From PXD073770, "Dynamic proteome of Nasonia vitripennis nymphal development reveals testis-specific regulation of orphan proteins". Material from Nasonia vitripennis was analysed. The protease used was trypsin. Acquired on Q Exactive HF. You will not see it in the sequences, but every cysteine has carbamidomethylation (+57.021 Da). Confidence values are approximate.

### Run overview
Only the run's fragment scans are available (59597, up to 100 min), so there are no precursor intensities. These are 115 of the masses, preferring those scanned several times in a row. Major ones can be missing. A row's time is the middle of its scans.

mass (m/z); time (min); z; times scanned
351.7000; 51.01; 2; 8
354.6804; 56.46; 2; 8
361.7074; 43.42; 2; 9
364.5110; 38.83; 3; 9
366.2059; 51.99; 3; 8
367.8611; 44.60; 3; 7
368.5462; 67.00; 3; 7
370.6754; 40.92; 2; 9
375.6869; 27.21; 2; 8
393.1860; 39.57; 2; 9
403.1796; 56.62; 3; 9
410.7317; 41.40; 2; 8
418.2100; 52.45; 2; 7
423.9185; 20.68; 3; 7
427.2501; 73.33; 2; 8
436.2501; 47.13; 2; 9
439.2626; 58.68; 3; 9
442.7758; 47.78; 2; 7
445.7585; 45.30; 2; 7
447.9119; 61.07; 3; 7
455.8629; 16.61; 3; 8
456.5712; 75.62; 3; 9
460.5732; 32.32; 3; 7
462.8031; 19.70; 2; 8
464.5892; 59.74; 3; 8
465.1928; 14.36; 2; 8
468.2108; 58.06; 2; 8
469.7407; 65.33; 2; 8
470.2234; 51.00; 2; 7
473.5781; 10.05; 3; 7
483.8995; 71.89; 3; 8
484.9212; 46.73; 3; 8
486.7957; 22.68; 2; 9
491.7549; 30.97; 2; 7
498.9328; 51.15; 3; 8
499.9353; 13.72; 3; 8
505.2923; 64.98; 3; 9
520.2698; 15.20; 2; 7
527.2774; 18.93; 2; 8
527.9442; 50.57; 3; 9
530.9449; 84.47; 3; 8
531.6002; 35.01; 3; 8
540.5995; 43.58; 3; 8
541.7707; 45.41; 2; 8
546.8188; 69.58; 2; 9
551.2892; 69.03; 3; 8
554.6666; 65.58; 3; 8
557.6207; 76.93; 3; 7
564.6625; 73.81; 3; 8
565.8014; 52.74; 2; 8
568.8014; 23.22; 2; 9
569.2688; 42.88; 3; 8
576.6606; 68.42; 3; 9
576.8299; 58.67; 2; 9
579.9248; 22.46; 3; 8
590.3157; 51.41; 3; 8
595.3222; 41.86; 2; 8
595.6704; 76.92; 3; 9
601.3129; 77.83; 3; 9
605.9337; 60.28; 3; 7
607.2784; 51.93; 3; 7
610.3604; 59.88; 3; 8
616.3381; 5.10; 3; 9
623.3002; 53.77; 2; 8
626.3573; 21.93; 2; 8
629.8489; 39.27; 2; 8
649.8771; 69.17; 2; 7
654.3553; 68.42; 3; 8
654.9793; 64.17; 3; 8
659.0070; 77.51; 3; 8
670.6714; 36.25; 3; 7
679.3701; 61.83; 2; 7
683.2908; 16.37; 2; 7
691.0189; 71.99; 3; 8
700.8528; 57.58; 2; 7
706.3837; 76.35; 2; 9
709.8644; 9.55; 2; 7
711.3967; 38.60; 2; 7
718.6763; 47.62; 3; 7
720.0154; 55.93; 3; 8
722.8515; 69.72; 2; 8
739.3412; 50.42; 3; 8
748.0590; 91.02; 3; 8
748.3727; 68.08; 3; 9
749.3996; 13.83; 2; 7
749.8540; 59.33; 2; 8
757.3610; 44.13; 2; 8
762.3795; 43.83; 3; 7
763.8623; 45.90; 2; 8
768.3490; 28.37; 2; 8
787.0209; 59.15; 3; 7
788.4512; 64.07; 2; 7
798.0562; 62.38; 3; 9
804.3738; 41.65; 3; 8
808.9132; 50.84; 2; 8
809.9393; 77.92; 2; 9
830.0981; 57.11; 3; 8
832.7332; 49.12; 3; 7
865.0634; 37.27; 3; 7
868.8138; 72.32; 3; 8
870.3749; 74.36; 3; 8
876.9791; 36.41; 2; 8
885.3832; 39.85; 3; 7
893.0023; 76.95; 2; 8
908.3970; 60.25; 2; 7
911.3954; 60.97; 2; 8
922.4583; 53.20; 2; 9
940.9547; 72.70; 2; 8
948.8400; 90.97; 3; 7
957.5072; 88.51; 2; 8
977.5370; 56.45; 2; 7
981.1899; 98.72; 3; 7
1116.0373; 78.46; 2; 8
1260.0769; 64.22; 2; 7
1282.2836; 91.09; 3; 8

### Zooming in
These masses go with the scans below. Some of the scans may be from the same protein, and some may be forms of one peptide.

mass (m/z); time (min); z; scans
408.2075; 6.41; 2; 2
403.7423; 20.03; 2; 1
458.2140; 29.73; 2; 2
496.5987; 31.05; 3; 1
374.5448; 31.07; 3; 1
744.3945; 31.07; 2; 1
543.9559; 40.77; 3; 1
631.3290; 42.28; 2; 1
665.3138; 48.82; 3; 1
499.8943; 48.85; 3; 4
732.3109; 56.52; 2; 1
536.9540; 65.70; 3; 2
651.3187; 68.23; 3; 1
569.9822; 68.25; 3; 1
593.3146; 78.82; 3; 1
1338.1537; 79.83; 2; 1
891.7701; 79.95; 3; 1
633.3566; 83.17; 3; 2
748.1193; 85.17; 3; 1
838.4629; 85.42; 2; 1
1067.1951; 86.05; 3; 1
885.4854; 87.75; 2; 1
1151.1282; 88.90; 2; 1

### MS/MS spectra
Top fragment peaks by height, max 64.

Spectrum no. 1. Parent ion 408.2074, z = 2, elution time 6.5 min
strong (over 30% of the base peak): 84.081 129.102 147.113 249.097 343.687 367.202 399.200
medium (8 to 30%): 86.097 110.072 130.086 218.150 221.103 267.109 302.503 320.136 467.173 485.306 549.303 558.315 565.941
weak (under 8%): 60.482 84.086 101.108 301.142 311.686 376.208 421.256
Candidates, best first:
#1 EHAM[Oxidation]LAK 0.85
Ions assigned:
Imm-K-NH3: 84.081
y1-H2O: 129.102
parent-H2O++: 399.200
b2-H2O: 249.097
y1: 147.113
y6++: 343.687
y5: 549.303
b2: 267.109
y1-NH3: 130.086
y5-CH4SO: 485.306
b4-H2O: 467.173
Imm-H: 110.072
Imm-L/I: 86.097
b3-H2O: 320.136
y2: 218.150
Imm-K: 101.108
parent-CH4SO++: 376.208
y6-CH4SO++: 311.686

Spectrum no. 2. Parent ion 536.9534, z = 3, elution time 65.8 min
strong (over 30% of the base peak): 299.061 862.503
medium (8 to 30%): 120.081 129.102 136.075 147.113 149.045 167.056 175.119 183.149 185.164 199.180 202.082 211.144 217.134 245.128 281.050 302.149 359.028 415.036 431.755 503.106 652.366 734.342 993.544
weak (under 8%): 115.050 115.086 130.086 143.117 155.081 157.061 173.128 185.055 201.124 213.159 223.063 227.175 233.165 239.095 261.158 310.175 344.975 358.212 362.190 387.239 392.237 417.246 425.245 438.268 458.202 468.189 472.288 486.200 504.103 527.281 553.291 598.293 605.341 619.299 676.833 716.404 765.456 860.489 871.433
Candidates, best first:
#1 SNGPFIMPIVDKYK 0.99
Ions assigned:
y7: 862.503
Imm-F: 120.081
y1-H2O: 129.102
y5: 652.366
Imm-Y: 136.075
y7++: 431.755
b2: 202.082
y8: 993.544
int. GPF: 302.149
y1: 147.113
y3: 438.268
y6: 765.456
y1-NH3: 130.086
b2-NH3: 185.055
y2: 310.175
int. PFI: 358.212
b5-NH3: 486.200
b6-H2O: 598.293

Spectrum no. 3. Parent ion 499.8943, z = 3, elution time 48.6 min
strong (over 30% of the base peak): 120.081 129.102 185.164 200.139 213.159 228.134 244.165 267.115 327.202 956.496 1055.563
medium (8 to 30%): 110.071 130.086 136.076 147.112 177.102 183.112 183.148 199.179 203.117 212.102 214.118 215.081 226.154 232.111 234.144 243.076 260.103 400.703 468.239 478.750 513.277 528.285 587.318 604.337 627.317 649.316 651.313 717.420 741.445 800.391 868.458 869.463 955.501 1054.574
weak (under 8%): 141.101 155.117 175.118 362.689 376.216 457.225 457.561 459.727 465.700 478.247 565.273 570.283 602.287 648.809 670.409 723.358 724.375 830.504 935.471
Candidates, best first: no reliable match
A peptide near this m/z would explain some peaks: IVNIVSGALNHAASK/3 at m/z 498.62, with y1 147.112, b2 213.159, y2 234.144, b3 327.202, y4 376.216, y5 513.277, y6 627.317, y9 868.458, y10 955.501

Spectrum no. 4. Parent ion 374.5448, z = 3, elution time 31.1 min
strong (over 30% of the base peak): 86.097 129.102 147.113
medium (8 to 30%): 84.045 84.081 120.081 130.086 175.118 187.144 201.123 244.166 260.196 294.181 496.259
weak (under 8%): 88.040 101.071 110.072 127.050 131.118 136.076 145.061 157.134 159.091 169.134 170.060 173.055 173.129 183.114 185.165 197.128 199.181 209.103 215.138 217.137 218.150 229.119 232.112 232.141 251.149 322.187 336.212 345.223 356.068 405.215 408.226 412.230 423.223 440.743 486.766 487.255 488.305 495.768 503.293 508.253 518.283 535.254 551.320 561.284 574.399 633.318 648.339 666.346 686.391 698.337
Candidates, best first:
#1 IQTLDKEFK 0.99
Ions assigned:
Imm-L/I: 86.097
y1: 147.113
y1-H2O: 129.102
Imm-K-NH3: 84.081
y1-NH3: 130.086
Imm-F: 120.081
y8-NH3++: 496.259
Imm-E-H2O: 84.045
y2: 294.181
y8-H2O++: 495.768
Imm-Q: 101.071
y5: 666.346
y5-H2O: 648.339
Imm-D: 88.040
y7++: 440.743
y3: 423.223
y4: 551.320
y3-H2O: 405.215

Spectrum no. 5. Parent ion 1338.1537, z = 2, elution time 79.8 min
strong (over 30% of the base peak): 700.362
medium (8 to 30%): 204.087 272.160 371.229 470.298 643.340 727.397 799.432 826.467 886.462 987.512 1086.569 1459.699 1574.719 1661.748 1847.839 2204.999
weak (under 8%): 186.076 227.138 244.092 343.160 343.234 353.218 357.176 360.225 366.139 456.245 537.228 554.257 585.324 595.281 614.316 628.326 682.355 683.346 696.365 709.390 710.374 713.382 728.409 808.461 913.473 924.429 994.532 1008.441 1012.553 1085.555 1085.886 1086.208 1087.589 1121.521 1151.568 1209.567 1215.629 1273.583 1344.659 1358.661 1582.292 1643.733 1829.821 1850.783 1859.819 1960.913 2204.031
Candidates, best first:
#1 TAVVVDQLWSDDEEVTSVGPGENVK picked at isotope +2 0.99
Ions assigned:
y7: 700.362
y16: 1661.748
y17: 1847.839
y10: 987.512
y6: 643.340
b3: 272.160
b4: 371.229
y9: 886.462
b8: 826.467
y11: 1086.569
y8: 799.432
y15: 1574.719
b5: 470.298
y14: 1459.699
y18: 1960.913
b7: 713.382
b8-H2O: 808.461
y12: 1215.629
b9: 1012.553
y13: 1344.659
y3: 360.225
y7-H2O: 682.355
b4-H2O: 353.218
int. VDQ: 343.160
a4: 343.234
y16-H2O: 1643.733
y17-H2O: 1829.821
b9-H2O: 994.532
b6: 585.324
b7-NH3: 696.365
int. VDQL: 456.245
int. DQL: 357.176
int. DQ: 244.092

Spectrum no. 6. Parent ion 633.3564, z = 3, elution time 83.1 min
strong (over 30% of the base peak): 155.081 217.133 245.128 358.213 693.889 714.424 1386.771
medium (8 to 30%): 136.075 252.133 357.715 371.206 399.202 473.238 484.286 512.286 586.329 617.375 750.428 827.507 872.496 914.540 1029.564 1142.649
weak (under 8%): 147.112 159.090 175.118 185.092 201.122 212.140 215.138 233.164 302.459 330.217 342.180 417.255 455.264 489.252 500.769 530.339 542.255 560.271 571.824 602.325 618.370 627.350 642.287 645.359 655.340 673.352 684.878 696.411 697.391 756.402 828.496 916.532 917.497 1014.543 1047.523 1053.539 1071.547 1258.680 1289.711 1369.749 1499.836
Candidates, best first:
#1 GPPFIPFIDSLPSLNRK 0.99
Ions assigned:
y6: 714.424
int. PF: 245.128
y12: 1386.771
y12++: 693.889
int. PF-CO: 217.133
b2: 155.081
int. PFI: 358.213
y9: 1029.564
y8: 914.540
b5: 512.286
int. PFID: 473.238
y10: 1142.649
y6++: 357.715
y15++: 872.496
y13++: 750.428
b4: 399.202
a4: 371.206
b3: 252.133
a5: 484.286
y7: 827.507
y5: 617.375
y11++: 645.359
y11: 1289.711
int. PFIDS: 560.271
y6-NH3: 697.391
int. PFIDSL: 673.352
y10++: 571.824
int. SL: 201.122
y4: 530.339
b7: 756.402
y3: 417.255
y12-NH3: 1369.749
int. PPFI: 455.264
b10: 1071.547
parent-H2O+++: 627.350
int. PPF: 342.180
y12-H2O++: 684.878
y1: 147.112
b10-H2O: 1053.539
y6-H2O: 696.411
int. PS: 185.092

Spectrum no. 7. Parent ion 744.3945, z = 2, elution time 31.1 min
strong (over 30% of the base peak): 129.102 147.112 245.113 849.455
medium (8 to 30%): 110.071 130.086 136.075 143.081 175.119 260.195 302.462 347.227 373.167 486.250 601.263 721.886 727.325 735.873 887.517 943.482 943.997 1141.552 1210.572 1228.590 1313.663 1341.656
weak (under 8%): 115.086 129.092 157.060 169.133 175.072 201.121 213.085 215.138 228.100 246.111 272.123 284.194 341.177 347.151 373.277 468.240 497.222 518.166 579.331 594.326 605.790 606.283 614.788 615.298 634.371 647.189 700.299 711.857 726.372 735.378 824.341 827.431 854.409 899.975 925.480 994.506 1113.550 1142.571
Candidates, best first:
#1 SNENRPGVSSLSIK 0.90
Ions assigned:
y1-H2O: 129.102
y1: 147.112
b12: 1228.590
y1-NH3: 130.086
y2: 260.195
b13: 1341.656
parent-NH3++: 735.873
y3: 347.227
b5: 601.263
y9: 887.517
b11: 1141.552
b12-H2O: 1210.572
b12-NH3++: 606.283
y11++: 579.331
b12-H2O++: 605.790
parent-H2O++: 735.378
b8: 854.409
b12++: 614.788
a11: 1113.550
y6: 634.371
int. PGVS: 341.177

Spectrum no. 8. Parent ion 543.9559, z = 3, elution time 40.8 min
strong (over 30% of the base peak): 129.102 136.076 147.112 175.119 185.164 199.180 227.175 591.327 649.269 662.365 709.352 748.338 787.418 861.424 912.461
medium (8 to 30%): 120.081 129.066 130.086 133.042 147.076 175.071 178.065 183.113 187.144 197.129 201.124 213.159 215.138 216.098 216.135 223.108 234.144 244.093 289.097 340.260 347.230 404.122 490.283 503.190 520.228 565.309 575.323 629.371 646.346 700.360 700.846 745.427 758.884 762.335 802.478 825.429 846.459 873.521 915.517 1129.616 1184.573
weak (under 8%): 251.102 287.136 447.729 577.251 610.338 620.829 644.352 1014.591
Candidates, best first:
#1 LVCQDVKPDEVLSK 0.99
Ions assigned:
a2: 185.164
y1-H2O: 129.102
y12++: 709.352
y7: 787.418
y1: 147.112
y2: 234.144
b2: 213.159
b7-H2O: 825.429
y13++: 758.884
int. CQD: 404.122
y1-NH3: 130.086
y8: 915.517
int. VCQD: 503.190
Imm-C(cam): 133.042
y12-NH3++: 700.846
y10: 1129.616
y3: 347.230
y10++: 565.309
y2-H2O: 216.135
b10: 1184.573
y4-NH3++: 215.138
y9: 1014.591
y11-NH3++: 620.829
Likely interfering peptide: SSSYATMALR/2 at m/z 543.77, with b2 175.071, y1 175.119, y4 490.283, y5 591.327, y6 662.365, y8 912.461

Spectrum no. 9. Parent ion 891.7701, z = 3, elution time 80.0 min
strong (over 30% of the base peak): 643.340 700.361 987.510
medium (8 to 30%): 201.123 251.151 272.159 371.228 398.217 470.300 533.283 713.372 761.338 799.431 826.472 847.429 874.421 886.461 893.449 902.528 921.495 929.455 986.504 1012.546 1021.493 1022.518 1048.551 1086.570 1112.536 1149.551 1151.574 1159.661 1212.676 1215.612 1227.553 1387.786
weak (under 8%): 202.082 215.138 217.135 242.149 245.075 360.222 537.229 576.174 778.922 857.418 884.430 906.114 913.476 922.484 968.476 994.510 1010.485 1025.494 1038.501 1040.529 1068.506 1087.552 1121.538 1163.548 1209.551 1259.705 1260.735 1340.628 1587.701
Candidates, best first:
#1 TAVVVDQLWSDDEEVTSVGPGENVK 0.99
Ions assigned:
y7: 700.361
y10: 987.510
y6: 643.340
y9: 886.461
y8: 799.431
b3: 272.159
b8: 826.472
b4: 371.228
b9: 1012.546
y11: 1086.570
b5: 470.300
int. VT: 201.123
y12: 1215.612
b7: 713.372
int. QL: 242.149
b14: 1587.701
y3: 360.222
int. DE: 245.075

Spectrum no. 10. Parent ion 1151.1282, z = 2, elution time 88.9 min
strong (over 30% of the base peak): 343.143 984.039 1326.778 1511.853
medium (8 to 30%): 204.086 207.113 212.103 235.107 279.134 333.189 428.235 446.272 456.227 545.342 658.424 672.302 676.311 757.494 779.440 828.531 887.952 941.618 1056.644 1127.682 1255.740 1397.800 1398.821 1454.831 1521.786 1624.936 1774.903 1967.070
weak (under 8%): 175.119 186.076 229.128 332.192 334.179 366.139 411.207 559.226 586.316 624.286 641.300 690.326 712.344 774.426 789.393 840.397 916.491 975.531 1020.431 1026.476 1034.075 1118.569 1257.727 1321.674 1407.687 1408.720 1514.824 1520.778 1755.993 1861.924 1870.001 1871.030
Candidates, best first:
#1 SFVPNMIGGAAQADLAVLVISAR picked at isotope +1 0.99
Ions assigned:
y16: 1511.853
int. PNM: 343.143
y13: 1326.778
y20++: 984.039
y17: 1624.936
int. PN: 212.103
y15: 1454.831
y11: 1127.682
y12: 1255.740
int. PNMI: 456.227
b2: 235.107
y6: 658.424
y4: 446.272
y3: 333.189
y10: 1056.644
y20: 1967.070
y9: 941.618
y14: 1397.800
y8: 828.531
y5: 545.342
a2: 207.113
b6: 676.311
y7: 757.494
y20-NH3++: 975.531
y1: 175.119
y18: 1755.993
b7: 789.393
y2-NH3: 229.128
b3: 334.179
y19: 1870.001

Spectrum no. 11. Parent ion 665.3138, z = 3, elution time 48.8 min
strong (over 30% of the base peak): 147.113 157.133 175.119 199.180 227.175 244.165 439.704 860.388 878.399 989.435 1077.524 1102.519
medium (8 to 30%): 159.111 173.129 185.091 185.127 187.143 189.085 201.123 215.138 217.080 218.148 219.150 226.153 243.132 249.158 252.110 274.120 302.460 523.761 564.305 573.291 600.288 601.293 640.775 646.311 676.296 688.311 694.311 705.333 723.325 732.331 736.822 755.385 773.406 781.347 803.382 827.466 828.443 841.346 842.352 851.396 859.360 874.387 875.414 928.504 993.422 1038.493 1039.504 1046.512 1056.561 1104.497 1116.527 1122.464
Candidates, best first:
#1 SEVKDITVEDPSEDFQR 0.99
Ions assigned:
y7: 878.399
y7-H2O: 860.388
y1: 175.119
y7++: 439.704
y6: 781.347
b7: 773.406
y5-H2O: 676.296
b2: 217.080
y5: 694.311
b10: 1116.527
b7-H2O: 755.385
y8: 993.422
y9: 1122.464
a2: 189.085
Likely interfering peptide: LILEQMQNDPK/2 at m/z 664.85, with y1 147.113, b2 227.175, y2 244.165, y5 601.293, y6 732.331, y8 989.435, y9 1102.519

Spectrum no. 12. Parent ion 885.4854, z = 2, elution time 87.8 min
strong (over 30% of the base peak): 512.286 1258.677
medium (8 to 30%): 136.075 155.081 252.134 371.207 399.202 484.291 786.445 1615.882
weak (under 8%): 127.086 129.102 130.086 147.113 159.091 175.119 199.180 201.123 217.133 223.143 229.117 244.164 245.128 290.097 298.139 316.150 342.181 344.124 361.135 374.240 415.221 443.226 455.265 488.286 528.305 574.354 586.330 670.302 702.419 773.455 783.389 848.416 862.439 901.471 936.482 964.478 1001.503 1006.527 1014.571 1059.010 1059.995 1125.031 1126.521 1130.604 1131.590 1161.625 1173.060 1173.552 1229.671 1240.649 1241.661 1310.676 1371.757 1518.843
Compared with scan 6, the neutral mass is about 128.09 Da lighter. Recurring here: that scan's b2, b3, b4 and b5. Shifted by that mass: scan 6's y6 to 586.330 (y5 here), y8 to 786.445 (y7 here), y9 to 901.471 (y8 here), y11 to 1161.625 (y10 here), y12 to 1258.677 (y11 here).
Candidates, best first:
#1 GPPFIPFIDSLPSLNR 0.99
Ions assigned:
y11: 1258.677
b5: 512.286
b4: 399.202
a5: 484.291
a4: 371.207
y7: 786.445
b2: 155.081
y14: 1615.882
b3: 252.134
a2: 127.086
y5: 586.330
int. PF: 245.128
y8: 901.471
int. IDS-H2O: 298.139
y12: 1371.757
int. IDS: 316.150
int. PF-CO: 217.133
int. SL: 201.123
int. PPF: 342.181
y10: 1161.625
y1: 175.119
int. ID: 229.117
y11-NH3: 1241.661
int. PPFI: 455.265

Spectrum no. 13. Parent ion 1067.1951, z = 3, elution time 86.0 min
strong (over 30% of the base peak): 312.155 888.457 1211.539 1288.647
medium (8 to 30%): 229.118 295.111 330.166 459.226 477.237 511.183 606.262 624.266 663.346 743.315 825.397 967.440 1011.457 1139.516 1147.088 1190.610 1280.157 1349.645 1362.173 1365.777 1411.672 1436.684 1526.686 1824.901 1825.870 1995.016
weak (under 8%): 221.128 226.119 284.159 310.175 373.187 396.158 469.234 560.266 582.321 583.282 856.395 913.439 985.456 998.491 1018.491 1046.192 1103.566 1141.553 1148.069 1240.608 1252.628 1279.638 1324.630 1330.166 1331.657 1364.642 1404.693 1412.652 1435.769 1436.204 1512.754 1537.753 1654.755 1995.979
Candidates, best first:
#1 DLTFM[Oxidation]PVSGQLGIGLKDSIPEELCSWYK 0.99
Ions assigned:
y23++: 1288.647
y9: 1211.539
b3-H2O: 312.155
b4-H2O: 459.226
y21++: 1190.610
b3: 330.166
y9++: 606.262
b26-H2O++: 1436.684
b2: 229.118
y24++: 1362.173
b5: 624.266
y12: 1526.686
y20++: 1147.088
b4: 477.237
y15: 1824.901
y23-NH3++: 1280.157
y11: 1411.672
int. FM[Oxidation]: 295.111
y17: 1995.016
y7-H2O: 967.440
y5: 743.315
y13: 1654.755
y23-H2O++: 1279.638
y24-CH4SO++: 1330.166
y6: 856.395
y4: 583.282
int. PVS: 284.159
y2: 310.175
y7: 985.456
y10: 1324.630
int. TFM[Oxidation]: 396.158
int. PVSGQL: 582.321

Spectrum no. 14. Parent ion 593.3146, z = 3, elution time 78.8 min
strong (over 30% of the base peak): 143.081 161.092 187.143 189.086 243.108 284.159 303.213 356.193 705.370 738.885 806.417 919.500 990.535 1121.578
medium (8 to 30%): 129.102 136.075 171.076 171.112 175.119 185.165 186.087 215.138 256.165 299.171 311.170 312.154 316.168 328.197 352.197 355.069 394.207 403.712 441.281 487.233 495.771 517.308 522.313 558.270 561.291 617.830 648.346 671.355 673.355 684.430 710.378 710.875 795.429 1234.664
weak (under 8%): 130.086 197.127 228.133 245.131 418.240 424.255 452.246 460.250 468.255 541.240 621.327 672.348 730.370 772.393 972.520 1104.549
Candidates, best first:
#1 STIGGQIMALTGMVDKR 0.99
Ions assigned:
y7: 806.417
y2: 303.213
y9: 990.535
y10: 1121.578
y14++: 738.885
y8: 919.500
y6: 705.370
int. GGQ: 243.108
b2: 189.086
a2: 161.092
int. IGGQ: 356.193
int. TI-CO: 187.143
b3-H2O: 284.159
y15++: 795.429
y11: 1234.664
y1: 175.119
int. GQ: 186.087
y10++: 561.291
b2-H2O: 171.076
y13++ iso1: 710.875
y13++: 710.378
y11++: 617.830
int. IG: 171.112
y5: 648.346
y4: 517.308
int. TI: 215.138
int. GQI: 299.171
y7++: 403.712
y9++: 495.771
y12-NH3++: 673.355
y5-NH3++: 316.168
y14-NH3++: 730.370
int. TI-H2O: 197.127
y3: 418.240
y8++: 460.250
int. IGG: 228.133
int. IM: 245.131
b10: 972.520
y10-NH3: 1104.549

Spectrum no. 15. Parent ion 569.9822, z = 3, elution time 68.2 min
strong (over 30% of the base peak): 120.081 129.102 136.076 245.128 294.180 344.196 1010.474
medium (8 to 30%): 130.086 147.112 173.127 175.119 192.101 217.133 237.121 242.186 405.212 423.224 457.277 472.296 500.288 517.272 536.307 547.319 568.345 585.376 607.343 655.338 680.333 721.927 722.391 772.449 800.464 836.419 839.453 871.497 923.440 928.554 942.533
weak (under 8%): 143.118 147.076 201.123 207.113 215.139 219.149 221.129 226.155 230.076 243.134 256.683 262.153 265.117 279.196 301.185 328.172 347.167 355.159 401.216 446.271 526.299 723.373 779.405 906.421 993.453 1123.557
Candidates, best first:
#1 LKPFVISSNDALEFK 0.99
Ions assigned:
y1-H2O: 129.102
int. PFV: 344.196
Imm-F: 120.081
y9: 1010.474
y2: 294.180
y5: 607.343
y1: 147.112
y4: 536.307
b5-NH3: 568.345
y8: 923.440
b5: 585.376
y7: 836.419
y3: 423.224
y3-H2O: 405.212
b2: 242.186
int. PFVI: 457.277
y1-NH3: 130.086
y9-NH3: 993.453
y8-NH3: 906.421
y10: 1123.557
Likely interfering peptide: YTILRPAIVYGIGDR/3 at m/z 569.66, with y1 175.119, b2 265.117, y3 347.167, y5 517.272, y6 680.333, y7 779.405, b8 928.554

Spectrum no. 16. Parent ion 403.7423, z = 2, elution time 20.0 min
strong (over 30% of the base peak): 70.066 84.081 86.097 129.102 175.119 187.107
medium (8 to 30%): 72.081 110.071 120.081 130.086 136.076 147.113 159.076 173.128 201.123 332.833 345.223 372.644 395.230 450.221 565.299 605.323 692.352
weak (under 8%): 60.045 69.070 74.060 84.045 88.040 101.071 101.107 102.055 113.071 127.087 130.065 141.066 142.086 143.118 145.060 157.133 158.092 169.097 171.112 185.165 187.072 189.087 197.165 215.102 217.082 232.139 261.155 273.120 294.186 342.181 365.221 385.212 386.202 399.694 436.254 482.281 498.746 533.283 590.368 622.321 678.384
Candidates, best first:
#1 KLEAAFK 0.99
Ions assigned:
Imm-L/I: 86.097
Imm-K-NH3: 84.081
y1-H2O: 129.102
y1: 147.113
parent-NH3++: 395.230
y1-NH3: 130.086
Imm-F: 120.081
y5: 565.299
Imm-E: 102.055
y2: 294.186
y6: 678.384
Imm-E-H2O: 84.045
y4: 436.254
a1: 101.107
y3: 365.221

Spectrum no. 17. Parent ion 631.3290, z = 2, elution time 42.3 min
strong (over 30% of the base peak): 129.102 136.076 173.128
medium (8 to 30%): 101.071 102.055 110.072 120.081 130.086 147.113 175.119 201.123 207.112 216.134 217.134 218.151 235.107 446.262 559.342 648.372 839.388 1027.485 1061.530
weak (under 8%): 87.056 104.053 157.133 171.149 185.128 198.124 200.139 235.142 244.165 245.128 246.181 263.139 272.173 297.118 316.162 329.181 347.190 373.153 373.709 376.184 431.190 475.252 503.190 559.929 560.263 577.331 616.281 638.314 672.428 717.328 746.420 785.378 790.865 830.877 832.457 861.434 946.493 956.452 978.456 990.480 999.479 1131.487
Candidates, best first:
#1 TVDNCIIVEAK 0.99
Ions assigned:
y1-H2O: 129.102
a2: 173.128
y9: 1061.530
b2: 201.123
y1: 147.113
y1-NH3: 130.086
b9-NH3: 1027.485
y4: 446.262
Imm-E: 102.055
y5: 559.342
y2: 218.151
y3: 347.190
y6: 672.428
y3-H2O: 329.181
y8: 946.493
y2-H2O: 200.139
y7: 832.457
int. DNCI: 503.190
Imm-N: 87.056

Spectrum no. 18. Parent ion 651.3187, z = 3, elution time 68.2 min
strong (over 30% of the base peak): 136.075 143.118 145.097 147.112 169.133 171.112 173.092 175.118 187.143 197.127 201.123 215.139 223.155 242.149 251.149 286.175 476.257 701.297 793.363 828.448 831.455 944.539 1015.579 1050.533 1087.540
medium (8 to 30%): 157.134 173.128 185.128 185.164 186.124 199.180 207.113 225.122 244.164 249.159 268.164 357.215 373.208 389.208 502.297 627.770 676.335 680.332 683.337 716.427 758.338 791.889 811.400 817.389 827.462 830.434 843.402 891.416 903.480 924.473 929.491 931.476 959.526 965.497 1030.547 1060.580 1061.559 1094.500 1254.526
Candidates, best first:
#1 VAPVALFCYNHYDNLR 0.99
Ions assigned:
Imm-Y: 136.075
y12++: 793.363
y1: 175.118
y10++: 701.297
b2: 171.112
a2: 143.118
b3: 268.164
y5: 680.332
y8: 1094.500
y6: 817.389
y9: 1254.526
y14++: 891.416
y9++: 627.770
Likely interfering peptide: TALAIDTIINQK/2 at m/z 650.88, with y1 147.112, b2 173.092, b3 286.175, y4 502.297, y6 716.427, y7 831.455, y8 944.539, y9 1015.579

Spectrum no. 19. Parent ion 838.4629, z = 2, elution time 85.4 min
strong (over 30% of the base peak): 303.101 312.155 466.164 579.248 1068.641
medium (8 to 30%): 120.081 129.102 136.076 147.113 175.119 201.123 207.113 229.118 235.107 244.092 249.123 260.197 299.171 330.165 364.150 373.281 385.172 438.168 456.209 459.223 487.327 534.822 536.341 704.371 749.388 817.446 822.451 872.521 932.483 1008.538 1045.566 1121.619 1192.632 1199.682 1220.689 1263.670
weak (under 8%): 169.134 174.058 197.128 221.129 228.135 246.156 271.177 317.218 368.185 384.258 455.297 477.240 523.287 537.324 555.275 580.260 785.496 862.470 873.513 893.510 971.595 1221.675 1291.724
Against scan 13, this peptide measures about 1523.65 Da lighter. Shared peaks include that scan's b2, b3 and b4.
Candidates, best first:
#1 DLTFMPVSGQLGIGLK 0.90
Ions assigned:
y11: 1068.641
b3-H2O: 312.155
b4-H2O: 459.223
b3: 330.165
y12: 1199.682
y9: 872.521
Imm-F: 120.081
y2: 260.197
y1-H2O: 129.102
int. GQL: 299.171
y1: 147.113
b2: 229.118
a2: 201.123
y11++: 534.822
y5: 487.327
int. GIG: 228.135
b4: 477.240
y8: 785.496
y10: 971.595
y3: 317.218

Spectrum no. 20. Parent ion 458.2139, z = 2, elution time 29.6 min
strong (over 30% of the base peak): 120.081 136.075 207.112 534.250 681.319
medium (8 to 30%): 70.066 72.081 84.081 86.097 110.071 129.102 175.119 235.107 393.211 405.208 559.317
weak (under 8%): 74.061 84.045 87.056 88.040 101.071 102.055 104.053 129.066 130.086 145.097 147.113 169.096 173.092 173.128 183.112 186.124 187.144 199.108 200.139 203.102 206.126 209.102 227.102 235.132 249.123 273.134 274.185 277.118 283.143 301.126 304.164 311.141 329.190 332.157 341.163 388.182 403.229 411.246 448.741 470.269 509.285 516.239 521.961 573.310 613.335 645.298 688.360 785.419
Candidates, best first:
#1 AYFETER 0.99
Ions assigned:
a2: 207.112
Imm-Y: 136.075
y5: 681.319
Imm-F: 120.081
y4: 534.250
y3: 405.208
y1: 175.119
b2: 235.107
int. FE-CO: 249.123
int. FE: 277.118
y4-H2O: 516.239
y5-H2O++: 332.157
Imm-T: 74.061
y3-NH3: 388.182
y2: 304.164
Imm-E: 102.055
Imm-E-H2O: 84.045
y5++: 341.163

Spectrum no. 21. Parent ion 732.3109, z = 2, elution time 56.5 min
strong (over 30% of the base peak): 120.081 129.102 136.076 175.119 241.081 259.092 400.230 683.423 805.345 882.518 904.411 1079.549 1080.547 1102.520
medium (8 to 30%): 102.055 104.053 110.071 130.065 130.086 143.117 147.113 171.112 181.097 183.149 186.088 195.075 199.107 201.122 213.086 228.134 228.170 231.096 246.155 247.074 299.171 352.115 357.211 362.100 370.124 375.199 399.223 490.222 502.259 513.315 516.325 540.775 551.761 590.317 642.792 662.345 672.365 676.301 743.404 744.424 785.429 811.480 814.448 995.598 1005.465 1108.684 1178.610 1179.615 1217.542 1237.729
Candidates, best first:
#1 MDDPTVEWDEAR 0.99
Ions assigned:
y6: 805.345
y9: 1102.520
y1: 175.119
y7: 904.411
y5: 676.301
Imm-E: 102.055
y9++: 551.761
Imm-M: 104.053
b3: 362.100
y8: 1005.465
y3: 375.199
y4: 490.222
b2: 247.074
y2: 246.155
y10: 1217.542
Likely interfering peptide: VKELLAQGLLPQR/2 at m/z 732.95, with b2 228.170, b3 357.211, y3 400.230, y4 513.315, y7 811.480, y8 882.518, y9 995.598, y10 1108.684, y11 1237.729

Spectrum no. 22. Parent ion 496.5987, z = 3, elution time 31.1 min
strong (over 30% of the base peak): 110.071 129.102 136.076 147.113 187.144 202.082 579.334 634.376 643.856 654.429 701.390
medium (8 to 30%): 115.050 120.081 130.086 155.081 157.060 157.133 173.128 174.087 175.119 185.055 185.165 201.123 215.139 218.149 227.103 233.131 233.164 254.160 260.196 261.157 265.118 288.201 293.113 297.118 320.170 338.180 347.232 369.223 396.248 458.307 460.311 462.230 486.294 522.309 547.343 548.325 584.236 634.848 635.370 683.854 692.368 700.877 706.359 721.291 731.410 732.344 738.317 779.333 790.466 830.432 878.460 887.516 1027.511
Same neutral mass as scan 7, at another charge and at about the same time. Shared peaks include that scan's y1, y2, y3, y6, y9 and y11++.
Candidates, best first:
#1 SNENRPGVSSLSIK 0.99
Ions assigned:
y1-H2O: 129.102
y12++: 643.856
y1: 147.113
y11++: 579.334
y6: 634.376
b2: 202.082
y1-NH3: 130.086
y13++: 700.877
y2: 260.196
y5: 547.343
y12-H2O++: 634.848
y3: 347.232
b2-NH3: 185.055
b7-NH3: 738.317
y13-NH3++: 692.368
y4: 460.311
y9: 887.516
b5-NH3: 584.236
y10++: 522.309
a2: 174.087
y8: 790.466

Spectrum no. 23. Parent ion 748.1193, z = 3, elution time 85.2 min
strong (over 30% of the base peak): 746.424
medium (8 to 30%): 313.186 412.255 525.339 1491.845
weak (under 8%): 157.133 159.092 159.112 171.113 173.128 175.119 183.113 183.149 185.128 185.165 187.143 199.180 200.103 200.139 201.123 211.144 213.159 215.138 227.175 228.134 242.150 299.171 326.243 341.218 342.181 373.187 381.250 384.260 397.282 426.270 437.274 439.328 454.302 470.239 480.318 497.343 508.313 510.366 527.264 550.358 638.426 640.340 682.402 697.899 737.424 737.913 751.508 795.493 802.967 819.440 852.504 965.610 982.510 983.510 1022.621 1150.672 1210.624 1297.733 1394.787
Candidates, best first:
#1 IAQVLILPPFQGIGLGSHLLR 0.99
Ions assigned:
y14++: 746.424
b3: 313.186
b4: 412.255
y14: 1491.845
b5: 525.339
y8: 852.504
y13: 1394.787
y15++: 802.967
y13++: 697.899
y10: 1022.621
int. LI: 227.175
int. VLI: 326.243
b6: 638.426
b2: 185.128
int. AQV: 299.171
y6: 682.402
int. LI-CO: 199.180
int. VL: 213.159
y1: 175.119
y14-NH3++: 737.913
int. AQ: 200.103
int. QV: 228.134
int. QV-CO: 200.139
y3-NH3: 384.260
int. LP-CO: 183.149
y11: 1150.672
a2: 157.133
int. PPFQ: 470.239
y12: 1297.733
a5: 497.343
int. LP: 211.144
int. VL-CO: 185.165
int. QVL: 341.218
b5-NH3: 508.313
y7: 795.493
int. PPFQG: 527.264
int. GI: 171.113
y14-H2O++: 737.424
int. QVLI: 454.302
int. VLIL: 439.328
int. PPF: 342.181
b7: 751.508
int. PFQ: 373.187

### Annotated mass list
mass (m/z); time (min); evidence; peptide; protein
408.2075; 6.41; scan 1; EHAM[Oxidation]LAK; Eukaryotic peptide chain release factor GTP-binding subunit (A0A7M7GAN4)
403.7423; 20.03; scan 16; KLEAAFK; Histone acetyltransferase type B catalytic subunit (A0A7M7QH56)
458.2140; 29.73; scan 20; AYFETER; Eukaryotic peptide chain release factor GTP-binding subunit (A0A7M7GAN4)
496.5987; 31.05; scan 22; SNENRPGVSSLSIK; Histone acetyltransferase type B catalytic subunit (A0A7M7QH56)
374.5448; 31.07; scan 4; IQTLDKEFK; Histone acetyltransferase type B catalytic subunit (A0A7M7QH56)
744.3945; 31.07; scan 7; SNENRPGVSSLSIK; Histone acetyltransferase type B catalytic subunit (A0A7M7QH56)
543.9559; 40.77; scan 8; LVCQDVKPDEVLSK; Histone acetyltransferase type B catalytic subunit (A0A7M7QH56)
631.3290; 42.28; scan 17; TVDNCIIVEAK; SHSP domain-containing protein (A0A7M7QS06)
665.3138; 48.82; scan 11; SEVKDITVEDPSEDFQR; Histone acetyltransferase type B catalytic subunit (A0A7M7QH56)
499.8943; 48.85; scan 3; unassigned; -
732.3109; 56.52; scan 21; MDDPTVEWDEAR; Eukaryotic peptide chain release factor GTP-binding subunit (A0A7M7GAN4)
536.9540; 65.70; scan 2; SNGPFIMPIVDKYK; Eukaryotic peptide chain release factor GTP-binding subunit (A0A7M7GAN4)
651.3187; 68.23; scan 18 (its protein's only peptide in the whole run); VAPVALFCYNHYDNLR; ADP-ribosylhydrolase ARH3 (A0A7M7GCV5) (rests on one peptide)
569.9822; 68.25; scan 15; LKPFVISSNDALEFK; Histone acetyltransferase type B catalytic subunit (A0A7M7QH56)
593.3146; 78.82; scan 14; STIGGQIMALTGMVDKR; Eukaryotic peptide chain release factor GTP-binding subunit (A0A7M7GAN4)
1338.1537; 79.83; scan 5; TAVVVDQLWSDDEEVTSVGPGENVK picked at isotope +2; Eukaryotic peptide chain release factor GTP-binding subunit (A0A7M7GAN4)
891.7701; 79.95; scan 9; TAVVVDQLWSDDEEVTSVGPGENVK; Eukaryotic peptide chain release factor GTP-binding subunit (A0A7M7GAN4)
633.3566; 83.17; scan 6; GPPFIPFIDSLPSLNRK; Eukaryotic peptide chain release factor GTP-binding subunit (A0A7M7GAN4)
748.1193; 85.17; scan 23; IAQVLILPPFQGIGLGSHLLR; Histone acetyltransferase type B catalytic subunit (A0A7M7QH56)
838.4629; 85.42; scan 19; DLTFMPVSGQLGIGLK; Eukaryotic peptide chain release factor GTP-binding subunit (A0A7M7GAN4)
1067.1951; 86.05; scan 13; DLTFM[Oxidation]PVSGQLGIGLKDSIPEELCSWYK; Eukaryotic peptide chain release factor GTP-binding subunit (A0A7M7GAN4)
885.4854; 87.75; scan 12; GPPFIPFIDSLPSLNR; Eukaryotic peptide chain release factor GTP-binding subunit (A0A7M7GAN4)
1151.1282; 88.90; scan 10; SFVPNMIGGAAQADLAVLVISAR picked at isotope +1; Eukaryotic peptide chain release factor GTP-binding subunit (A0A7M7GAN4)

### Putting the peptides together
- Scans 1, 2, 5, 6, 9, 10, 12, 13, 14, 19, 20 and 21: 11 peptides of Eukaryotic peptide chain release factor GTP-binding subunit (A0A7M7GAN4). These scans cover residues 242-258, 299-305, 318-340, 356-362, 376-387, 409-467 and 495-519 of its 652 residues.
- Scans 4, 7, 8, 11, 15, 16, 22 and 23: 7 peptides of Histone acetyltransferase type B catalytic subunit (A0A7M7QH56). These scans cover residues 9-23, 85-98, 225-245, 255-271, 358-378 and 382-390 of its 409 residues.